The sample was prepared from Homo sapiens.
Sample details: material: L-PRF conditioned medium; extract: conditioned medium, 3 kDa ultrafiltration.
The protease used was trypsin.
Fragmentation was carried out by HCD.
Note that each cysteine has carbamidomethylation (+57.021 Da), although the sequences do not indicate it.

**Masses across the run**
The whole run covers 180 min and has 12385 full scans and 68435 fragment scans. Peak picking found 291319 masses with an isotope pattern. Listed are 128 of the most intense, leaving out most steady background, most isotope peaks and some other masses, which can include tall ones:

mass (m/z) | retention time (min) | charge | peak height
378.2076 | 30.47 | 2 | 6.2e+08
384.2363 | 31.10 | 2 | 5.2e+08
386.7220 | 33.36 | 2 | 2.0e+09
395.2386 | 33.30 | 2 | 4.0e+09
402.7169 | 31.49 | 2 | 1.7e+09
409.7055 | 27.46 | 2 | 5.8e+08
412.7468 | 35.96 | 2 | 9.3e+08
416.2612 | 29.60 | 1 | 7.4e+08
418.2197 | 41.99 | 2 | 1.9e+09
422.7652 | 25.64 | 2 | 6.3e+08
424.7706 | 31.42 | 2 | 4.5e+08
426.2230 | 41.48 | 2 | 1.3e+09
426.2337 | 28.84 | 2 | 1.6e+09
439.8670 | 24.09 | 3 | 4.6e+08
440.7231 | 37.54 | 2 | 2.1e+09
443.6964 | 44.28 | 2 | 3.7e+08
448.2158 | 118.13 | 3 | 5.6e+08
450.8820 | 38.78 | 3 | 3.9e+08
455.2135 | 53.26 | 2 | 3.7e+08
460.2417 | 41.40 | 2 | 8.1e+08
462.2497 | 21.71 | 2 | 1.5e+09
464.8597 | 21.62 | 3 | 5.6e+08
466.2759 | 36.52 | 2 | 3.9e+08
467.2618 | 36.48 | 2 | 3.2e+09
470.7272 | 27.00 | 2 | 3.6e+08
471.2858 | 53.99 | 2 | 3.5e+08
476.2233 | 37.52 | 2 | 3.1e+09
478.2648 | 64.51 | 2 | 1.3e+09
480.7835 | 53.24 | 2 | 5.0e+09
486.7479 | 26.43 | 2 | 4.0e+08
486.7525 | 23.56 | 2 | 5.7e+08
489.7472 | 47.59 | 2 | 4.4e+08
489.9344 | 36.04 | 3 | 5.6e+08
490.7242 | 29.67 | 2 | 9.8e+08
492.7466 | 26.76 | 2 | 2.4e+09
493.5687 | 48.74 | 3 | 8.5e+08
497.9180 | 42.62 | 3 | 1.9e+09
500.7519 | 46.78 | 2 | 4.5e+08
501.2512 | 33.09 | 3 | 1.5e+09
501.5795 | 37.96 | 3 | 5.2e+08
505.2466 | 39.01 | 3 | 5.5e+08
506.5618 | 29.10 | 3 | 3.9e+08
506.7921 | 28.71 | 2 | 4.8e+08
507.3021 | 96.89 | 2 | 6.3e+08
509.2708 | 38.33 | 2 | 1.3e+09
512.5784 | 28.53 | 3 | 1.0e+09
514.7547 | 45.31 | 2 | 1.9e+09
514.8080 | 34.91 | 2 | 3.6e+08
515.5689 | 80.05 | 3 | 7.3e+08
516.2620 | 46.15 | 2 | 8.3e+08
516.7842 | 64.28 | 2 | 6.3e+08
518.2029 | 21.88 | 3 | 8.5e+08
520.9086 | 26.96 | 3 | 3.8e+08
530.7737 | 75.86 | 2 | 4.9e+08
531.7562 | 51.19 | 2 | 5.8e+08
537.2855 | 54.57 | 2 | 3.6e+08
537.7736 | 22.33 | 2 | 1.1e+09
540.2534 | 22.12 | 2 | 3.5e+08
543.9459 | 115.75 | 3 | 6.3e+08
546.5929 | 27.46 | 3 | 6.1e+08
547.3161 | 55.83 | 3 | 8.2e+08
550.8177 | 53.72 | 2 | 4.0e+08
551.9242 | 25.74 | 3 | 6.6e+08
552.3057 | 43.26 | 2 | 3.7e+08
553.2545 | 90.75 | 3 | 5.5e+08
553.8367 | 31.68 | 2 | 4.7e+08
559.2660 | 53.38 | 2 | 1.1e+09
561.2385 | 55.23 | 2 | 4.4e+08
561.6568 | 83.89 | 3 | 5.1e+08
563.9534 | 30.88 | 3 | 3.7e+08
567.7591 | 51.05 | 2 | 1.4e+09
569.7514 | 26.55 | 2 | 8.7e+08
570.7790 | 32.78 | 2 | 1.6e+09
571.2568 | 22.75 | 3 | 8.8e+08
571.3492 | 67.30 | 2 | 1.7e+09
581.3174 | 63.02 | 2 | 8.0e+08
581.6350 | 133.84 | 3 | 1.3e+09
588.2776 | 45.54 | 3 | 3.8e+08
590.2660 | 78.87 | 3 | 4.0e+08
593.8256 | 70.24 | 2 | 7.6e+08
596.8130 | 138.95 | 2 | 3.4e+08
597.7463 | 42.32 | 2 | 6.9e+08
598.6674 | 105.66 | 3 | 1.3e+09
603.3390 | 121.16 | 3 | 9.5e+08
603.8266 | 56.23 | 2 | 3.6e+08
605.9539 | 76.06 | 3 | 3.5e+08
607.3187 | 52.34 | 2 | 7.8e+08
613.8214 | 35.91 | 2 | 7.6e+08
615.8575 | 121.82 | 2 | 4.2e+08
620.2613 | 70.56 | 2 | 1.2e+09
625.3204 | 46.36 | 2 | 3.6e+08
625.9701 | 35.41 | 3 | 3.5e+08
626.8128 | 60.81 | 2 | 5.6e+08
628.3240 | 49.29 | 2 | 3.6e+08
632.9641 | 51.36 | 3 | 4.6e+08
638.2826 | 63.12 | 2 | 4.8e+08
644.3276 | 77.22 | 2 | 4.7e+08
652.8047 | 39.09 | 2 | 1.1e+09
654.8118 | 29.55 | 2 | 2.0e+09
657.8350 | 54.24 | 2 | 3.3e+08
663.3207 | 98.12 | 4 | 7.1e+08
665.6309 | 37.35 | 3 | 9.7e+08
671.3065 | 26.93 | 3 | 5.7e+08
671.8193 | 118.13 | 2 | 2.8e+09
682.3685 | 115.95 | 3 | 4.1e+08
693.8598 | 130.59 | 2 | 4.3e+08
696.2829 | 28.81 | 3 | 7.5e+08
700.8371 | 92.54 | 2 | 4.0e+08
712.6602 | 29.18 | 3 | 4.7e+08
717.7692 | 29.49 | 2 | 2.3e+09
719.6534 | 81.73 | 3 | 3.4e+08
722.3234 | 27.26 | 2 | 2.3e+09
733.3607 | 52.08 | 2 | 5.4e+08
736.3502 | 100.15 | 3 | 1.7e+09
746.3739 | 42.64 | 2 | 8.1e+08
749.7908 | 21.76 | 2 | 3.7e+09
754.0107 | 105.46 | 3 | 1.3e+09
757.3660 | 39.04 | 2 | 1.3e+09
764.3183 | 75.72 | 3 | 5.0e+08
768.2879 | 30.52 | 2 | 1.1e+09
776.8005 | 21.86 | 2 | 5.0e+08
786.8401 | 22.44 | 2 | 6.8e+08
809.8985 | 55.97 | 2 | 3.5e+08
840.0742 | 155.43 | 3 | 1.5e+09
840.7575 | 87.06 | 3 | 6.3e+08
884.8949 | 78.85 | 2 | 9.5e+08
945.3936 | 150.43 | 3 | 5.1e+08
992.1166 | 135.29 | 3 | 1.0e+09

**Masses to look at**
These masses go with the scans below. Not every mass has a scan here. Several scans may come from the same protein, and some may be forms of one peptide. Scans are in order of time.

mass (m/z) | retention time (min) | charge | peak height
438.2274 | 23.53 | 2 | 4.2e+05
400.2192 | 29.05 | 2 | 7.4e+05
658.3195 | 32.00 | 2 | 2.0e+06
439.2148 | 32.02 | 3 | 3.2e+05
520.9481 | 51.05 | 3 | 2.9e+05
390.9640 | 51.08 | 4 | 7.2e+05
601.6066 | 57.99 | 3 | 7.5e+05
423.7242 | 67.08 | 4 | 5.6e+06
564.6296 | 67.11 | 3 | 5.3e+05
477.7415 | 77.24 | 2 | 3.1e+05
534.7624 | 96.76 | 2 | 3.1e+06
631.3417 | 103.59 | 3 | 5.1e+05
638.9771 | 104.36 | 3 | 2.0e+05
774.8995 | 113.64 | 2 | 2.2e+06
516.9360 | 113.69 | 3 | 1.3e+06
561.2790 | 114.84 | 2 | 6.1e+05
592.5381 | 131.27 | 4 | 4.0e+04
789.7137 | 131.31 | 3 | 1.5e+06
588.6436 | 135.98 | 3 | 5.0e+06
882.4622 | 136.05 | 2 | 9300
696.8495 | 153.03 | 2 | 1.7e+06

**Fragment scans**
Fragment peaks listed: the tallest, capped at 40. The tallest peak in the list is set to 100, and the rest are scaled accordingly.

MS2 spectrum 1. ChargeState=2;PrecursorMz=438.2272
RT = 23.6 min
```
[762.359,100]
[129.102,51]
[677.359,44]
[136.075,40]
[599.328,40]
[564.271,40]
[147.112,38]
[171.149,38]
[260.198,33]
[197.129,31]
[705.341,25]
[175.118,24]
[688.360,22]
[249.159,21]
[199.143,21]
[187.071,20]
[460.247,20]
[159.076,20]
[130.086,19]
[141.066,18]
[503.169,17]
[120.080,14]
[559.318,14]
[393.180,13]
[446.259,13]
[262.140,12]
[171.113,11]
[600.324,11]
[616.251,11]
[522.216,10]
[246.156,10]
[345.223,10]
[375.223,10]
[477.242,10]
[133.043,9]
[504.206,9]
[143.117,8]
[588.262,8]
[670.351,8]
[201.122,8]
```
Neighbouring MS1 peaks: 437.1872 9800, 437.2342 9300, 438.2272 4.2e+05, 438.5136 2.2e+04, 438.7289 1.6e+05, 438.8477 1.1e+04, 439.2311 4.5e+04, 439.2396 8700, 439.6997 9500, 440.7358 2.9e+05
What each peak is:
147.112 → y1 +K
260.198 → y2 +I
375.223 → y3 +D
446.259 → y4 +A
705.341 → y7 +GSD
762.359 → y8 +G
171.113 → b2 +IG
616.251 → b7
129.102 → y1-H2O
130.086 → y1-NH3
143.117 → a2
588.262 → a7
ID: IGGSDADIK
Match confidence: near certain, 99%
From: Complement C1s subcomponent (C1S, P09871)

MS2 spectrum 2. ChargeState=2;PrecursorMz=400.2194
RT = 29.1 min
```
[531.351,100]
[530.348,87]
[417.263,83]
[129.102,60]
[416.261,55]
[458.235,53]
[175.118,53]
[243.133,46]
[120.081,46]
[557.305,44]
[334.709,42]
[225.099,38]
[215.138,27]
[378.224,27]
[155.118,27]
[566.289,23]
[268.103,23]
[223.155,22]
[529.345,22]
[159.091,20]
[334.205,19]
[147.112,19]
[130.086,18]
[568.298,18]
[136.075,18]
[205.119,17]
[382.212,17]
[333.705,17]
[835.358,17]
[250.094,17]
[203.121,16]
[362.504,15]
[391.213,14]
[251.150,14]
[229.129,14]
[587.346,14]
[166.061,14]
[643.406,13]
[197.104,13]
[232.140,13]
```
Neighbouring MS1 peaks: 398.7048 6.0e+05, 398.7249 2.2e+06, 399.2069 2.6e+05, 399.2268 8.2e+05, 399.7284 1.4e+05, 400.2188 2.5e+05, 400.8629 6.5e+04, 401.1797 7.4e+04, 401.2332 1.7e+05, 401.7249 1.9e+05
What each peak is:
175.118 → y1 +R
232.140 → y2 +G
458.235 → y4 +PE
557.305 → y5 +V
243.133 → b2 +LE
568.298 → b5 +VPE
215.138 → a2
391.213 → prec-H2O++
ID: LEVPEGR
Match confidence: very likely, 90%
From: Complement C1s subcomponent (C1S, P09871) (or a close relative)

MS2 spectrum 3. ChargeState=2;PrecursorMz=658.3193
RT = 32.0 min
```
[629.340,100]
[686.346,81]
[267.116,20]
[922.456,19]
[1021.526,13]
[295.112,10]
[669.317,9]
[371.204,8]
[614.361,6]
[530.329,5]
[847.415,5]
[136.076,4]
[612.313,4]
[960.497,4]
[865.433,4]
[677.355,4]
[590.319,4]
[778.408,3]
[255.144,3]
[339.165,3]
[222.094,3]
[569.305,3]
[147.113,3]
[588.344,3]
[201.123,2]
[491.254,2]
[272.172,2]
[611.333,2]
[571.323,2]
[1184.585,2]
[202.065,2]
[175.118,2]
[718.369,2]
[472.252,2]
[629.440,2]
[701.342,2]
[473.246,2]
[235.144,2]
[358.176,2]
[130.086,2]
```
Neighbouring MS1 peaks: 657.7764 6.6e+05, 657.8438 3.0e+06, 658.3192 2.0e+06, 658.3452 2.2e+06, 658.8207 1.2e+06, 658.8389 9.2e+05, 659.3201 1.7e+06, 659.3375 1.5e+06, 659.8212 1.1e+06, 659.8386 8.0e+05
What each peak is:
175.118 → y1 +R
491.254 → y4 +QTS
590.319 → y5 +V
677.355 → y6 +S
778.408 → y7 +T
865.433 → y8 +S
922.456 → y9 +G
1021.526 → y10 +V
1184.585 → y11 +Y
295.112 → b2 +MY
473.246 → y4-H2O
847.415 → y8-H2O
267.116 → a2
136.076 → imm(Y)
ID: MYVGSTSVQTSR
Match confidence: near certain, 99%
From: Complement C1s subcomponent (C1S, P09871)

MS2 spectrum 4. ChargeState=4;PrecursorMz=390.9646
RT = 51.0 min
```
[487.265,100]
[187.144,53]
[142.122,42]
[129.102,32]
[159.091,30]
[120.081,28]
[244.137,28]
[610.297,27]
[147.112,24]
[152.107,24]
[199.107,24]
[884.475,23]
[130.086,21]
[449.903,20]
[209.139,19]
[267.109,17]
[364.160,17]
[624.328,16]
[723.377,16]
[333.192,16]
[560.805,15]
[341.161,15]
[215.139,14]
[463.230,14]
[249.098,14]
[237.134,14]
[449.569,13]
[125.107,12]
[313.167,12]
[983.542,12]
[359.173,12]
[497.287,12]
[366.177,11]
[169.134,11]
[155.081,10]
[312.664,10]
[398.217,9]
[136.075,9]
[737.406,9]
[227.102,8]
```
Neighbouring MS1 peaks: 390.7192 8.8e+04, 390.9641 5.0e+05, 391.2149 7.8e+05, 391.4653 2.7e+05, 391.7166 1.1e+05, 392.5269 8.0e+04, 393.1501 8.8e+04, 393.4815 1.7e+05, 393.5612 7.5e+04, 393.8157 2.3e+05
What each peak is:
147.112 → y1 +K
333.192 → y2 +W
487.265 → y4 +PG
244.137 → y4++
624.328 → y5 +H
312.664 → y5++
737.406 → y6 +I
884.475 → y7 +F
983.542 → y8 +V
560.805 → y9++ +H
313.167 → y10++++ +E
449.569 → y11+++ +P
215.139 → b2 +LT
129.102 → y1-H2O
130.086 → y1-NH3
187.144 → a2
155.081 → internal PG
199.107 → internal TP
209.139 → internal HV-CO
227.102 → internal PE
237.134 → internal HV
249.098 → internal EH-H2O
267.109 → internal EH
341.161 → internal PGW
364.160 → internal PEH
366.177 → internal EHV
398.217 → internal FIH
463.230 → internal PEHV
497.287 → internal HVFI
610.297 → internal PEHVF
723.377 → internal PEHVFI
120.081 → imm(F)
159.091 → imm(W)
449.903 → y11+++ isotope
ID: LTPEHVFIHPGWK
Match confidence: near certain, 99%
From: Complement C1s subcomponent (C1S, P09871)

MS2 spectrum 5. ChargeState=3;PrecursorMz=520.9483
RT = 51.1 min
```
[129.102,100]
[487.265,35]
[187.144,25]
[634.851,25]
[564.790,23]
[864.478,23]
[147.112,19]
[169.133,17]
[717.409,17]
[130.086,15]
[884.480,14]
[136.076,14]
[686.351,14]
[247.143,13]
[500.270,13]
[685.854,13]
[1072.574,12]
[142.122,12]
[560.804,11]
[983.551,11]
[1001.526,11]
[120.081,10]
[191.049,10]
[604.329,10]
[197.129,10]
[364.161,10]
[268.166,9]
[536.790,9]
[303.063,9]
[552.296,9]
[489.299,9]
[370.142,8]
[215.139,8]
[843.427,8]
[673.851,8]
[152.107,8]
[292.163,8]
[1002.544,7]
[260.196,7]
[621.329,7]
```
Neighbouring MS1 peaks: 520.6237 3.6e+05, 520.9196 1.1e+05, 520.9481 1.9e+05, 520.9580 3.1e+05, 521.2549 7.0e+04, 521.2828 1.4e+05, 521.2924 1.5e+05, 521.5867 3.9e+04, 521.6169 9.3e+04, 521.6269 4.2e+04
The same neutral mass as scan 4, in a different charge state and at about the same time. Recurring here: that scan's b2, y1, y4, y7, y8 and y9++.
What each peak is:
147.112 → y1 +K
487.265 → y4 +PGW
884.480 → y7 +FIH
983.551 → y8 +V
560.804 → y9++ +H
673.851 → y11++ +PE
215.139 → b2 +LT
129.102 → y1-H2O
130.086 → y1-NH3
552.296 → y9-NH3++
197.129 → b2-H2O
187.144 → a2
364.161 → internal PEH
120.081 → imm(F)
ID: LTPEHVFIHPGWK
Match confidence: near certain, 99%
From: Complement C1s subcomponent (C1S, P09871)

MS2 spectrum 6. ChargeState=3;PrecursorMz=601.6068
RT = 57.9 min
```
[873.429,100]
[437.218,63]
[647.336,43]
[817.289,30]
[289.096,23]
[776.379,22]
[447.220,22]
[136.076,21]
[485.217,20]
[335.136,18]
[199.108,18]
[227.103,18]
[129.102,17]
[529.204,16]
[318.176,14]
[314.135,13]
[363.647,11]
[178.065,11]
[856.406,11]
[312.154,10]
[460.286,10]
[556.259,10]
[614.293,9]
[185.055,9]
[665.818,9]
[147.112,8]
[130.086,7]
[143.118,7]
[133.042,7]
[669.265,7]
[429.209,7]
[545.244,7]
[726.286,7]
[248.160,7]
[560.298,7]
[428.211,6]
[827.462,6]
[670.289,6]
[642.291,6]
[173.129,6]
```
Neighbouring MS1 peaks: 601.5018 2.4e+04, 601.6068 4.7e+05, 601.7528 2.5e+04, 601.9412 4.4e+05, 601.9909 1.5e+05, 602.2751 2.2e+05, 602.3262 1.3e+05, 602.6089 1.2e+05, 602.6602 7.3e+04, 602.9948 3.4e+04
What each peak is:
147.112 → y1 +K
318.176 → y3 +NG
447.220 → y4 +E
560.298 → y5 +I
647.336 → y6 +S
776.379 → y7 +E
873.429 → y8 +P
437.218 → y8++
289.096 → b2 +CQ
485.217 → b4 +PV
817.289 → b7 +DCG
129.102 → y1-H2O
130.086 → y1-NH3
429.209 → y4-H2O
856.406 → y8-NH3
428.211 → y8-H2O++
133.042 → a1
199.108 → internal PE-CO
227.103 → internal PE
312.154 → internal PVD
314.135 → internal PES
529.204 → internal PVDCG
556.259 → internal PESIE
642.291 → internal PVDCGI
ID: CQPVDCGIPESIENGK
Match confidence: near certain, 99%
From: Complement C1s subcomponent (C1S, P09871)

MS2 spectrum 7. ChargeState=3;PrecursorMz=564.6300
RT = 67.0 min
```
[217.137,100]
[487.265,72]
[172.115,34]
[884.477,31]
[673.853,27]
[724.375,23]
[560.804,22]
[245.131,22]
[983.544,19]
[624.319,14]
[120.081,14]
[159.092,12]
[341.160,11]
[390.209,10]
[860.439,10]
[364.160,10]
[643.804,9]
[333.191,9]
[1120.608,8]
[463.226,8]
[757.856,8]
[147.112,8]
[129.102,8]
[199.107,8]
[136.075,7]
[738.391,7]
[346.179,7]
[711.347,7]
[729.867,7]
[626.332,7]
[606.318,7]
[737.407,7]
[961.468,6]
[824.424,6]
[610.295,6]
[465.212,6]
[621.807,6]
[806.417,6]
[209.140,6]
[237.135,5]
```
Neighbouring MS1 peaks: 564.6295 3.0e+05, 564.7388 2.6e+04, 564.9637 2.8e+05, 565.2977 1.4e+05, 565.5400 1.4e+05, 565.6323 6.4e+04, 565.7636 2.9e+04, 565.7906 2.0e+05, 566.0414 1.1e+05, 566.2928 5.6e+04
Relative to scan 4, the neutral mass is about 131.04 Da heavier. Shared peaks include that scan's y1, y2, y4, y5, y6, y7, y8 and y9++. Moved by the same mass: scan 4's b2 to 346.179 (b3 here).
What each peak is:
147.112 → y1 +K
333.191 → y2 +W
390.209 → y3 +G
487.265 → y4 +P
624.319 → y5 +H
737.407 → y6 +I
884.477 → y7 +F
983.544 → y8 +V
1120.608 → y9 +H
560.804 → y9++
673.853 → y11++ +PE
724.375 → y12++ +T
245.131 → b2 +ML
346.179 → b3 +T
129.102 → y1-H2O
217.137 → a2
199.107 → internal TP
209.140 → internal HV-CO
237.135 → internal HV
341.160 → internal PGW
364.160 → internal PEH
463.226 → internal PEHV
610.295 → internal PEHVF
120.081 → imm(F)
159.092 → imm(W)
ID: MLTPEHVFIHPGWK
Match confidence: near certain, 99%
From: Complement C1s subcomponent (C1S, P09871)

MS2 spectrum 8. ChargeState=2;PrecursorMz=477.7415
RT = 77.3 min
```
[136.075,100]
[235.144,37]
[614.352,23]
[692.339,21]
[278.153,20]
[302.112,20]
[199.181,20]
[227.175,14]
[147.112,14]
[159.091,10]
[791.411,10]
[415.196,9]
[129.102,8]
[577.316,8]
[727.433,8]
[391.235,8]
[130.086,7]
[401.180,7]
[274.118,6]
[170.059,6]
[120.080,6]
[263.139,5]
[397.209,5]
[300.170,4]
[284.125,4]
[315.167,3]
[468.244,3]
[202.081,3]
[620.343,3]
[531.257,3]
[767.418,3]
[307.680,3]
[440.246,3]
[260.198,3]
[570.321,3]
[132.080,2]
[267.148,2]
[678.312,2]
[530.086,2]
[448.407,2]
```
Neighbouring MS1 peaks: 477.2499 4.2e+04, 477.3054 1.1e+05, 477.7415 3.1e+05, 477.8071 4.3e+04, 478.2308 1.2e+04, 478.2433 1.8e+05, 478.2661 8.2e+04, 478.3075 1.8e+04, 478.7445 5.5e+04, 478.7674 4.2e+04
What each peak is:
147.112 → y1 +K
278.153 → y2 +M
391.235 → y3 +I
577.316 → y4 +W
692.339 → y5 +D
791.411 → y6 +V
263.139 → b2 +YV
129.102 → y1-H2O
130.086 → y1-NH3
235.144 → a2
274.118 → internal DW-CO
300.170 → internal WI
302.112 → internal DW
401.180 → internal VDW
415.196 → internal DWI
136.075 → imm(Y)
159.091 → imm(W)
ID: YVDWIMK
Match confidence: near certain, 99%
From: Complement C1s subcomponent (C1S, P09871)

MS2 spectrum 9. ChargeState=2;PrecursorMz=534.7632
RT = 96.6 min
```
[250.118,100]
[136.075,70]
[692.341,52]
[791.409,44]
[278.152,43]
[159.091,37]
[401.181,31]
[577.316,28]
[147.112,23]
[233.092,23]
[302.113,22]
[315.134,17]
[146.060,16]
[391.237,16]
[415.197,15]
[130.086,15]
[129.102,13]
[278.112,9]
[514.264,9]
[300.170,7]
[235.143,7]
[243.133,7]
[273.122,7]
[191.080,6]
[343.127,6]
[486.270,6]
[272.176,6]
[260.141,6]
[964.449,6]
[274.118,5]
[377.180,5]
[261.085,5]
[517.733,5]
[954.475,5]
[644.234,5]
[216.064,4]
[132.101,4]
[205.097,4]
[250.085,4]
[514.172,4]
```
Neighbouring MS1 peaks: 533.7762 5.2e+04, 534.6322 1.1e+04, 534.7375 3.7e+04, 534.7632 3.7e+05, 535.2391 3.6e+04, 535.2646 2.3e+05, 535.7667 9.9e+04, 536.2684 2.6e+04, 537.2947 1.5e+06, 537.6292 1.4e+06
Against scan 8, the neutral mass is about 114.04 Da heavier. The peaks in common include that scan's y1, y2, y3, y4, y5 and y6. Shifted by that mass: that scan's b2 to 377.180 (b3 here).
What each peak is:
147.112 → y1 +K
278.152 → y2 +M
391.237 → y3 +I
577.316 → y4 +W
692.341 → y5 +D
791.409 → y6 +V
954.475 → y7 +Y
278.112 → b2 +NY
377.180 → b3 +V
129.102 → y1-H2O
130.086 → y1-NH3
260.141 → y2-H2O
261.085 → b2-NH3
250.118 → a2
272.176 → internal WI-CO
274.118 → internal DW-CO
300.170 → internal WI
302.113 → internal DW
401.181 → internal VDW
415.197 → internal DWI
514.264 → internal VDWI
136.075 → imm(Y)
159.091 → imm(W)
ID: NYVDWIMK
Match confidence: near certain, 99%
From: Complement C1s subcomponent (C1S, P09871)

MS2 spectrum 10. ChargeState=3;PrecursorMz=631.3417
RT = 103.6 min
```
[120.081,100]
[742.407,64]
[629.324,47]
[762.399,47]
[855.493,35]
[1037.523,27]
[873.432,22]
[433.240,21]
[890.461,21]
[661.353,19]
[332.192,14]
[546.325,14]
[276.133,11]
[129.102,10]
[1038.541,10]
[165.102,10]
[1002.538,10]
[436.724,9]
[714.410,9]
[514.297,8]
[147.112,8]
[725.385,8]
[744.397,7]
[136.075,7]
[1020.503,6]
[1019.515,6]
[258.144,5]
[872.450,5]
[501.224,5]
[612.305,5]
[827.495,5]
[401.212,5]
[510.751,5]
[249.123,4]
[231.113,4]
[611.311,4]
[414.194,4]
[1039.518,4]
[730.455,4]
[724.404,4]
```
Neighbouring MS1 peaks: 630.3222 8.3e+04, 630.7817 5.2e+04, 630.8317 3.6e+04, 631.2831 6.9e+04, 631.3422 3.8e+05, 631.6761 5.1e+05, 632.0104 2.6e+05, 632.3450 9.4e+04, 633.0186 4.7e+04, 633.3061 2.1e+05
What each peak is:
147.112 → y1 +K
332.192 → y3 +GQ
433.240 → y4 +T
546.325 → y5 +L
661.353 → y6 +D
762.399 → y7 +T
890.461 → y8 +Q
1037.523 → y9 +F
401.212 → b4
514.297 → b5 +L
629.324 → b6 +D
742.407 → b7 +I
855.493 → b8 +I
129.102 → y1-H2O
258.144 → y2-NH3
872.450 → y8-H2O
873.432 → y8-NH3
436.724 → y8-H2O++
1019.515 → y9-H2O
1020.503 → y9-NH3
510.751 → y9-NH3++
611.311 → b6-H2O
724.404 → b7-H2O
725.385 → b7-NH3
714.410 → a7
827.495 → a8
276.133 → internal FQ
120.081 → imm(F)
ID: KSNALDIIFQTDLTGQK
Match confidence: near certain, 99%
From: Complement C1s subcomponent (C1S, P09871)

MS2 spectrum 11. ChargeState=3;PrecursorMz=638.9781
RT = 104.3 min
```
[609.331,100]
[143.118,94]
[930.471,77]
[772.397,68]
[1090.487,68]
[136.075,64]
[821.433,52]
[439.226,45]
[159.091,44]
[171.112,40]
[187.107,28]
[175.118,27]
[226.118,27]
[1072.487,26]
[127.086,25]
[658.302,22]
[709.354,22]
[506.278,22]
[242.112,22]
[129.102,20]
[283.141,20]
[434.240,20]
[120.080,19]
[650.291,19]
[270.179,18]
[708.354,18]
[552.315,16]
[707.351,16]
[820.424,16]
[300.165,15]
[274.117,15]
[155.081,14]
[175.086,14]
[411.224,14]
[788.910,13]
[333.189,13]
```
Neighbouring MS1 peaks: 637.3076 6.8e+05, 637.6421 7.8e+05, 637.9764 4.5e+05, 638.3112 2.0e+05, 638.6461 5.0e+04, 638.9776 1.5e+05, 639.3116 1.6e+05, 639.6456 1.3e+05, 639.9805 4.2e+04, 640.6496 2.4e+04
What each peak is:
175.118 → y1 +R
439.226 → y3 +YT
552.315 → y4 +L
609.331 → y5 +G
772.397 → y6 +Y
930.471 → y8 +GT
1090.487 → y9 +C
658.302 → y11++ +PQ
171.112 → b2 +GL
270.179 → b3 +V
1072.487 → y9-H2O
143.118 → a2
127.086 → internal GP-CO
155.081 → internal GP
187.107 → internal VS
226.118 → internal PQ
274.117 → internal SW
136.075 → imm(Y)
159.091 → imm(W)
ID: GLVSWGPQCGTYGLYTR
Match confidence: near certain, 99%
From: Complement C1s subcomponent (C1S, P09871)

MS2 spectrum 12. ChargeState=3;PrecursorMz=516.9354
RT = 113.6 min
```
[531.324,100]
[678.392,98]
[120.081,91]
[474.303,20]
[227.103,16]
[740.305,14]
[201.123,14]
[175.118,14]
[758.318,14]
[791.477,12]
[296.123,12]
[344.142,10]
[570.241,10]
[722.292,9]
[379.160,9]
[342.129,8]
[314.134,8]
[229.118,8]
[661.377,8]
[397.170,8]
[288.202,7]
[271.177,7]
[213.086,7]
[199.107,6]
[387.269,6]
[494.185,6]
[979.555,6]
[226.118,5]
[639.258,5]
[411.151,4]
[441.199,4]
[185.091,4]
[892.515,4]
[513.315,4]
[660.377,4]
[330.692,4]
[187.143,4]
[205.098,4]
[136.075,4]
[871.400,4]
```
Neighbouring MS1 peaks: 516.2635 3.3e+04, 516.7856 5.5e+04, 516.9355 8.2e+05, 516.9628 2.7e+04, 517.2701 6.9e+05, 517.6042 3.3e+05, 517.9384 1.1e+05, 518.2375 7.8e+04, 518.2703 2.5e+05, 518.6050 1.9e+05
What each peak is:
175.118 → y1 +R
288.202 → y2 +I
387.269 → y3 +V
474.303 → y4 +S
531.324 → y5 +G
678.392 → y6 +F
791.477 → y7 +L
892.515 → y8 +T
979.555 → y9 +S
229.118 → b2 +VE
344.142 → b3 +D
441.199 → b4 +P
570.241 → b5 +E
758.318 → b7 +ST
871.400 → b8 +L
271.177 → y2-NH3
513.315 → y5-H2O
660.377 → y6-H2O
330.692 → y6-H2O++
639.258 → b6-H2O
740.305 → b7-H2O
201.123 → a2
185.091 → internal DP-CO
199.107 → internal PE-CO
205.098 → internal FG
213.086 → internal DP
227.103 → internal PE
296.123 → internal PES-H2O
314.134 → internal PES
342.129 → internal EDP
120.081 → imm(F)
ID: VEDPESTLFGSVIR
Match confidence: near certain, 99%
From: Complement C1s subcomponent (C1S, P09871)

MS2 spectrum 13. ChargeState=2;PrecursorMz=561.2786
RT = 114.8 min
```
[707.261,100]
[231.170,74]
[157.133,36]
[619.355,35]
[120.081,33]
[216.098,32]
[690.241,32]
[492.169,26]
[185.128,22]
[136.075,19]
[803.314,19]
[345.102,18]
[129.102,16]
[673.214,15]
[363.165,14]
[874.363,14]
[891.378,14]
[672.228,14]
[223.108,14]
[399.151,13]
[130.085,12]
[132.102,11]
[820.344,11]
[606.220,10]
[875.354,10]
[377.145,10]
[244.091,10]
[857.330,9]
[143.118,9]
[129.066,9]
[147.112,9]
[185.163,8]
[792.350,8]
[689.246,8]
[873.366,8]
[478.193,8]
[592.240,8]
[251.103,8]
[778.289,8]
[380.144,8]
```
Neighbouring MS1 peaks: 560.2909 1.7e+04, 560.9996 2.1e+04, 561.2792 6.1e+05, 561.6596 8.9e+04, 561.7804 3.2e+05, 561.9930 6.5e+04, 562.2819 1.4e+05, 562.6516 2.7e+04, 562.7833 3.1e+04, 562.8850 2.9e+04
What each peak is:
231.170 → y2 +LV
216.098 → b2 +TN
363.165 → b3 +F
478.193 → b4 +D
592.240 → b5 +N
707.261 → b6 +D
820.344 → b7 +I
891.378 → b8 +A
689.246 → b6-H2O
690.241 → b6-NH3
803.314 → b7-NH3
873.366 → b8-H2O
874.363 → b8-NH3
792.350 → a7
157.133 → internal IA-CO
185.128 → internal IA
345.102 → internal DND
377.145 → internal NFD
492.169 → internal FDND
120.081 → imm(F)
ID: TNFDNDIALV
Match confidence: near certain, 99%
From: Complement C1s subcomponent (C1S, P09871)

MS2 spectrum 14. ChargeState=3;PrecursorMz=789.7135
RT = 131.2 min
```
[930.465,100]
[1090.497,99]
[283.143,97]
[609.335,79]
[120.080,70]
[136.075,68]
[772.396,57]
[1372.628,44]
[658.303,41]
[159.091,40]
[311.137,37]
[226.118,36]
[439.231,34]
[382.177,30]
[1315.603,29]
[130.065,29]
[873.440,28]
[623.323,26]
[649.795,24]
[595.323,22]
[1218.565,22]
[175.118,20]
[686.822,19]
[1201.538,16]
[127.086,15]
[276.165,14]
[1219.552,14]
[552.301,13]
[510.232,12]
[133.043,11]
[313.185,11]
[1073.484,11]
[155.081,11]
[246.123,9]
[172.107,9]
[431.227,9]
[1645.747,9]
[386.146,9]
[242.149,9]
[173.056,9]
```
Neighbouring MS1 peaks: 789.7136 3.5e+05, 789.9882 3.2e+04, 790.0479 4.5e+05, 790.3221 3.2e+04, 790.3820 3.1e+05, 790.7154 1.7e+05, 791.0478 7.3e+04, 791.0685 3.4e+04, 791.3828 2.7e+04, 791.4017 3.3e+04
Relative to scan 11, the neutral mass is about 452.21 Da heavier. Recurring here: scan 11's y1, y3, y5, y6, y8, y9 and y11++. Moved by the same mass: scan 11's b2 to 623.323 (b6 here).
What each peak is:
175.118 → y1 +R
276.165 → y2 +T
439.231 → y3 +Y
609.335 → y5 +GL
772.396 → y6 +Y
873.440 → y7 +T
930.465 → y8 +G
1090.497 → y9 +C
1218.565 → y10 +Q
1315.603 → y11 +P
658.303 → y11++
1372.628 → y12 +G
686.822 → y12++
1645.747 → y14 +SW
311.137 → b2 +FY
382.177 → b3 +A
510.232 → b5 +AG
623.323 → b6 +L
1073.484 → y9-NH3
1201.538 → y10-NH3
649.795 → y11-NH3++
283.143 → a2
595.323 → a6
127.086 → internal GP-CO
155.081 → internal GP
226.118 → internal PQ
242.149 → internal AGL
313.185 → internal AAGL
386.146 → internal PQC
120.080 → imm(F)
133.043 → imm(C(cam))
136.075 → imm(Y)
159.091 → imm(W)
ID: FYAAGLVSWGPQCGTYGLYTR
Match confidence: near certain, 99%
From: Complement C1s subcomponent (C1S, P09871)

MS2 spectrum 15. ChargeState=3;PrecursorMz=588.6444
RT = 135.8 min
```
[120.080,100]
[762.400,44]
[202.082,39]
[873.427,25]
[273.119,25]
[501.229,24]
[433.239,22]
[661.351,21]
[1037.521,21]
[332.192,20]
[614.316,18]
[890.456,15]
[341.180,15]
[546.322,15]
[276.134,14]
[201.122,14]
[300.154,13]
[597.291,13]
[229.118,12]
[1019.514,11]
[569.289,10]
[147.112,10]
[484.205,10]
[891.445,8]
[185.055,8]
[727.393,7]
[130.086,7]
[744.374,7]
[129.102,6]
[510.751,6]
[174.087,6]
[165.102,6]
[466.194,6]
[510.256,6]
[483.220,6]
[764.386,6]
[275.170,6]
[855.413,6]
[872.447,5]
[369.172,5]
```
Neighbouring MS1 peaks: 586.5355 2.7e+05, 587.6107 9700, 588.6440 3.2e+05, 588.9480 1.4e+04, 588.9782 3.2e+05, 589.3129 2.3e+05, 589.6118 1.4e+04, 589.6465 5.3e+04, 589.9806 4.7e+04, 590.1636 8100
Against scan 10, this peptide measures about 128.09 Da lighter. Shared peaks include scan 10's y1, y3, y4, y5, y6, y7, y8 and y9. Moved by the same mass: that scan's b4 to 273.119 (b3 here), b6 to 501.229 (b5 here), b7 to 614.316 (b6 here), b8 to 727.393 (b7 here).
What each peak is:
147.112 → y1 +K
275.170 → y2 +Q
332.192 → y3 +G
433.239 → y4 +T
546.322 → y5 +L
661.351 → y6 +D
762.400 → y7 +T
890.456 → y8 +Q
1037.521 → y9 +F
202.082 → b2 +SN
273.119 → b3 +A
501.229 → b5 +LD
614.316 → b6 +I
727.393 → b7 +I
129.102 → y1-H2O
130.086 → y1-NH3
872.447 → y8-H2O
873.427 → y8-NH3
1019.514 → y9-H2O
510.256 → y9-H2O++
510.751 → y9-NH3++
185.055 → b2-NH3
369.172 → b4-NH3
483.220 → b5-H2O
484.205 → b5-NH3
597.291 → b6-NH3
174.087 → a2
201.122 → internal LD-CO
229.118 → internal LD
276.134 → internal FQ
300.154 → internal ALD
120.080 → imm(F)
ID: SNALDIIFQTDLTGQK
Match confidence: near certain, 99%
From: Complement C1s subcomponent (C1S, P09871)

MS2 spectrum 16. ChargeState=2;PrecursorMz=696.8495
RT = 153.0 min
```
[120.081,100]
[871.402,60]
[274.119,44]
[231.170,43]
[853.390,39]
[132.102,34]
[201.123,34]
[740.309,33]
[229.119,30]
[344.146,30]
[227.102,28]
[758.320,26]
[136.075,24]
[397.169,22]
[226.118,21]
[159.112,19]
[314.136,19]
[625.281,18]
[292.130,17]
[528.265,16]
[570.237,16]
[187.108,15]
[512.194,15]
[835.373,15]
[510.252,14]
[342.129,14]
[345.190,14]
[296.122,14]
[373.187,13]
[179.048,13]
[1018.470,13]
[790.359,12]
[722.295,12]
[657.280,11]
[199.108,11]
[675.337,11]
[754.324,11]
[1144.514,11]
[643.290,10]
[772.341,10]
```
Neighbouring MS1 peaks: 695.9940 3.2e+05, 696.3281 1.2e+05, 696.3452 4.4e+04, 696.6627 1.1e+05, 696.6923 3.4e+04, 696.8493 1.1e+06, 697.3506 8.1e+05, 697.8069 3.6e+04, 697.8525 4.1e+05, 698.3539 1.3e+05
Compared with scan 12, the neutral mass is about 156.10 Da lighter. The peaks in common include that scan's b2, b3, b5, b7 and b8. Moved by the same mass: scan 12's y2 to 132.102 (y1 here), y3 to 231.170 (y2 here).
What each peak is:
132.102 → y1 +I
231.170 → y2 +V
229.119 → b2 +VE
344.146 → b3 +D
570.237 → b5 +PE
758.320 → b7 +ST
871.402 → b8 +L
1018.470 → b9 +F
740.309 → b7-H2O
853.390 → b8-H2O
1144.514 → b11-H2O
201.123 → a2
159.112 → internal SV-CO
187.108 → internal SV
199.108 → internal PE-CO
227.102 → internal PE
274.119 → internal FGS-H2O
292.130 → internal FGS
296.122 → internal PES-H2O
314.136 → internal PES
342.129 → internal EDP
528.265 → internal PESTL
675.337 → internal PESTLF
120.081 → imm(F)
ID: VEDPESTLFGSVI
Match confidence: near certain, 99%
From: Complement C1s subcomponent (C1S, P09871)

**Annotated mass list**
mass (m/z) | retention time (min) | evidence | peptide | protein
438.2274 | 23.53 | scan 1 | IGGSDADIK | C1S
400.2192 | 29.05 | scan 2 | LEVPEGR | C1S (or a close relative)
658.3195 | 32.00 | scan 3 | MYVGSTSVQTSR | C1S
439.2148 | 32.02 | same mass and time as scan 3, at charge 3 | MYVGSTSVQTSR | C1S
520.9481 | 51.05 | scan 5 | LTPEHVFIHPGWK | C1S
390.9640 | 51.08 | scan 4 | LTPEHVFIHPGWK | C1S
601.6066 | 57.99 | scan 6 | CQPVDCGIPESIENGK | C1S
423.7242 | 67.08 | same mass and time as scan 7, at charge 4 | MLTPEHVFIHPGWK | C1S
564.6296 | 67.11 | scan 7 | MLTPEHVFIHPGWK | C1S
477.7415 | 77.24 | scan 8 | YVDWIMK | C1S
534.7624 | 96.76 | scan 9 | NYVDWIMK | C1S
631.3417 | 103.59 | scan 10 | KSNALDIIFQTDLTGQK | C1S
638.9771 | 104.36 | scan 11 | GLVSWGPQCGTYGLYTR | C1S
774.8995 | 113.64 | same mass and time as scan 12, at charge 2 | VEDPESTLFGSVIR | C1S
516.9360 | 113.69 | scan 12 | VEDPESTLFGSVIR | C1S
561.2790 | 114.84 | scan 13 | TNFDNDIALV | C1S
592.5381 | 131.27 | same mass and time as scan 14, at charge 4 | FYAAGLVSWGPQCGTYGLYTR | C1S
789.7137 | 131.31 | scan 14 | FYAAGLVSWGPQCGTYGLYTR | C1S
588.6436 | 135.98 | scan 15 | SNALDIIFQTDLTGQK | C1S
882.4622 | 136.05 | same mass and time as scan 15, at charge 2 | SNALDIIFQTDLTGQK | C1S
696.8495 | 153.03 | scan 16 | VEDPESTLFGSVI | C1S

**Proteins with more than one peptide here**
- Scans 1, 2, 3, 4, 5, 6, 7, 8, 9, 10, 11, 12, 13, 14, 15 and 16: 15 peptides of Complement C1s subcomponent (C1S, P09871). These scans cover residues 264-280, 354-383, 439-447, 485-496, 502-515, 517-533, 647-667 and 670-677 of its 688 residues. 1 of the peptides could also come from a close relative.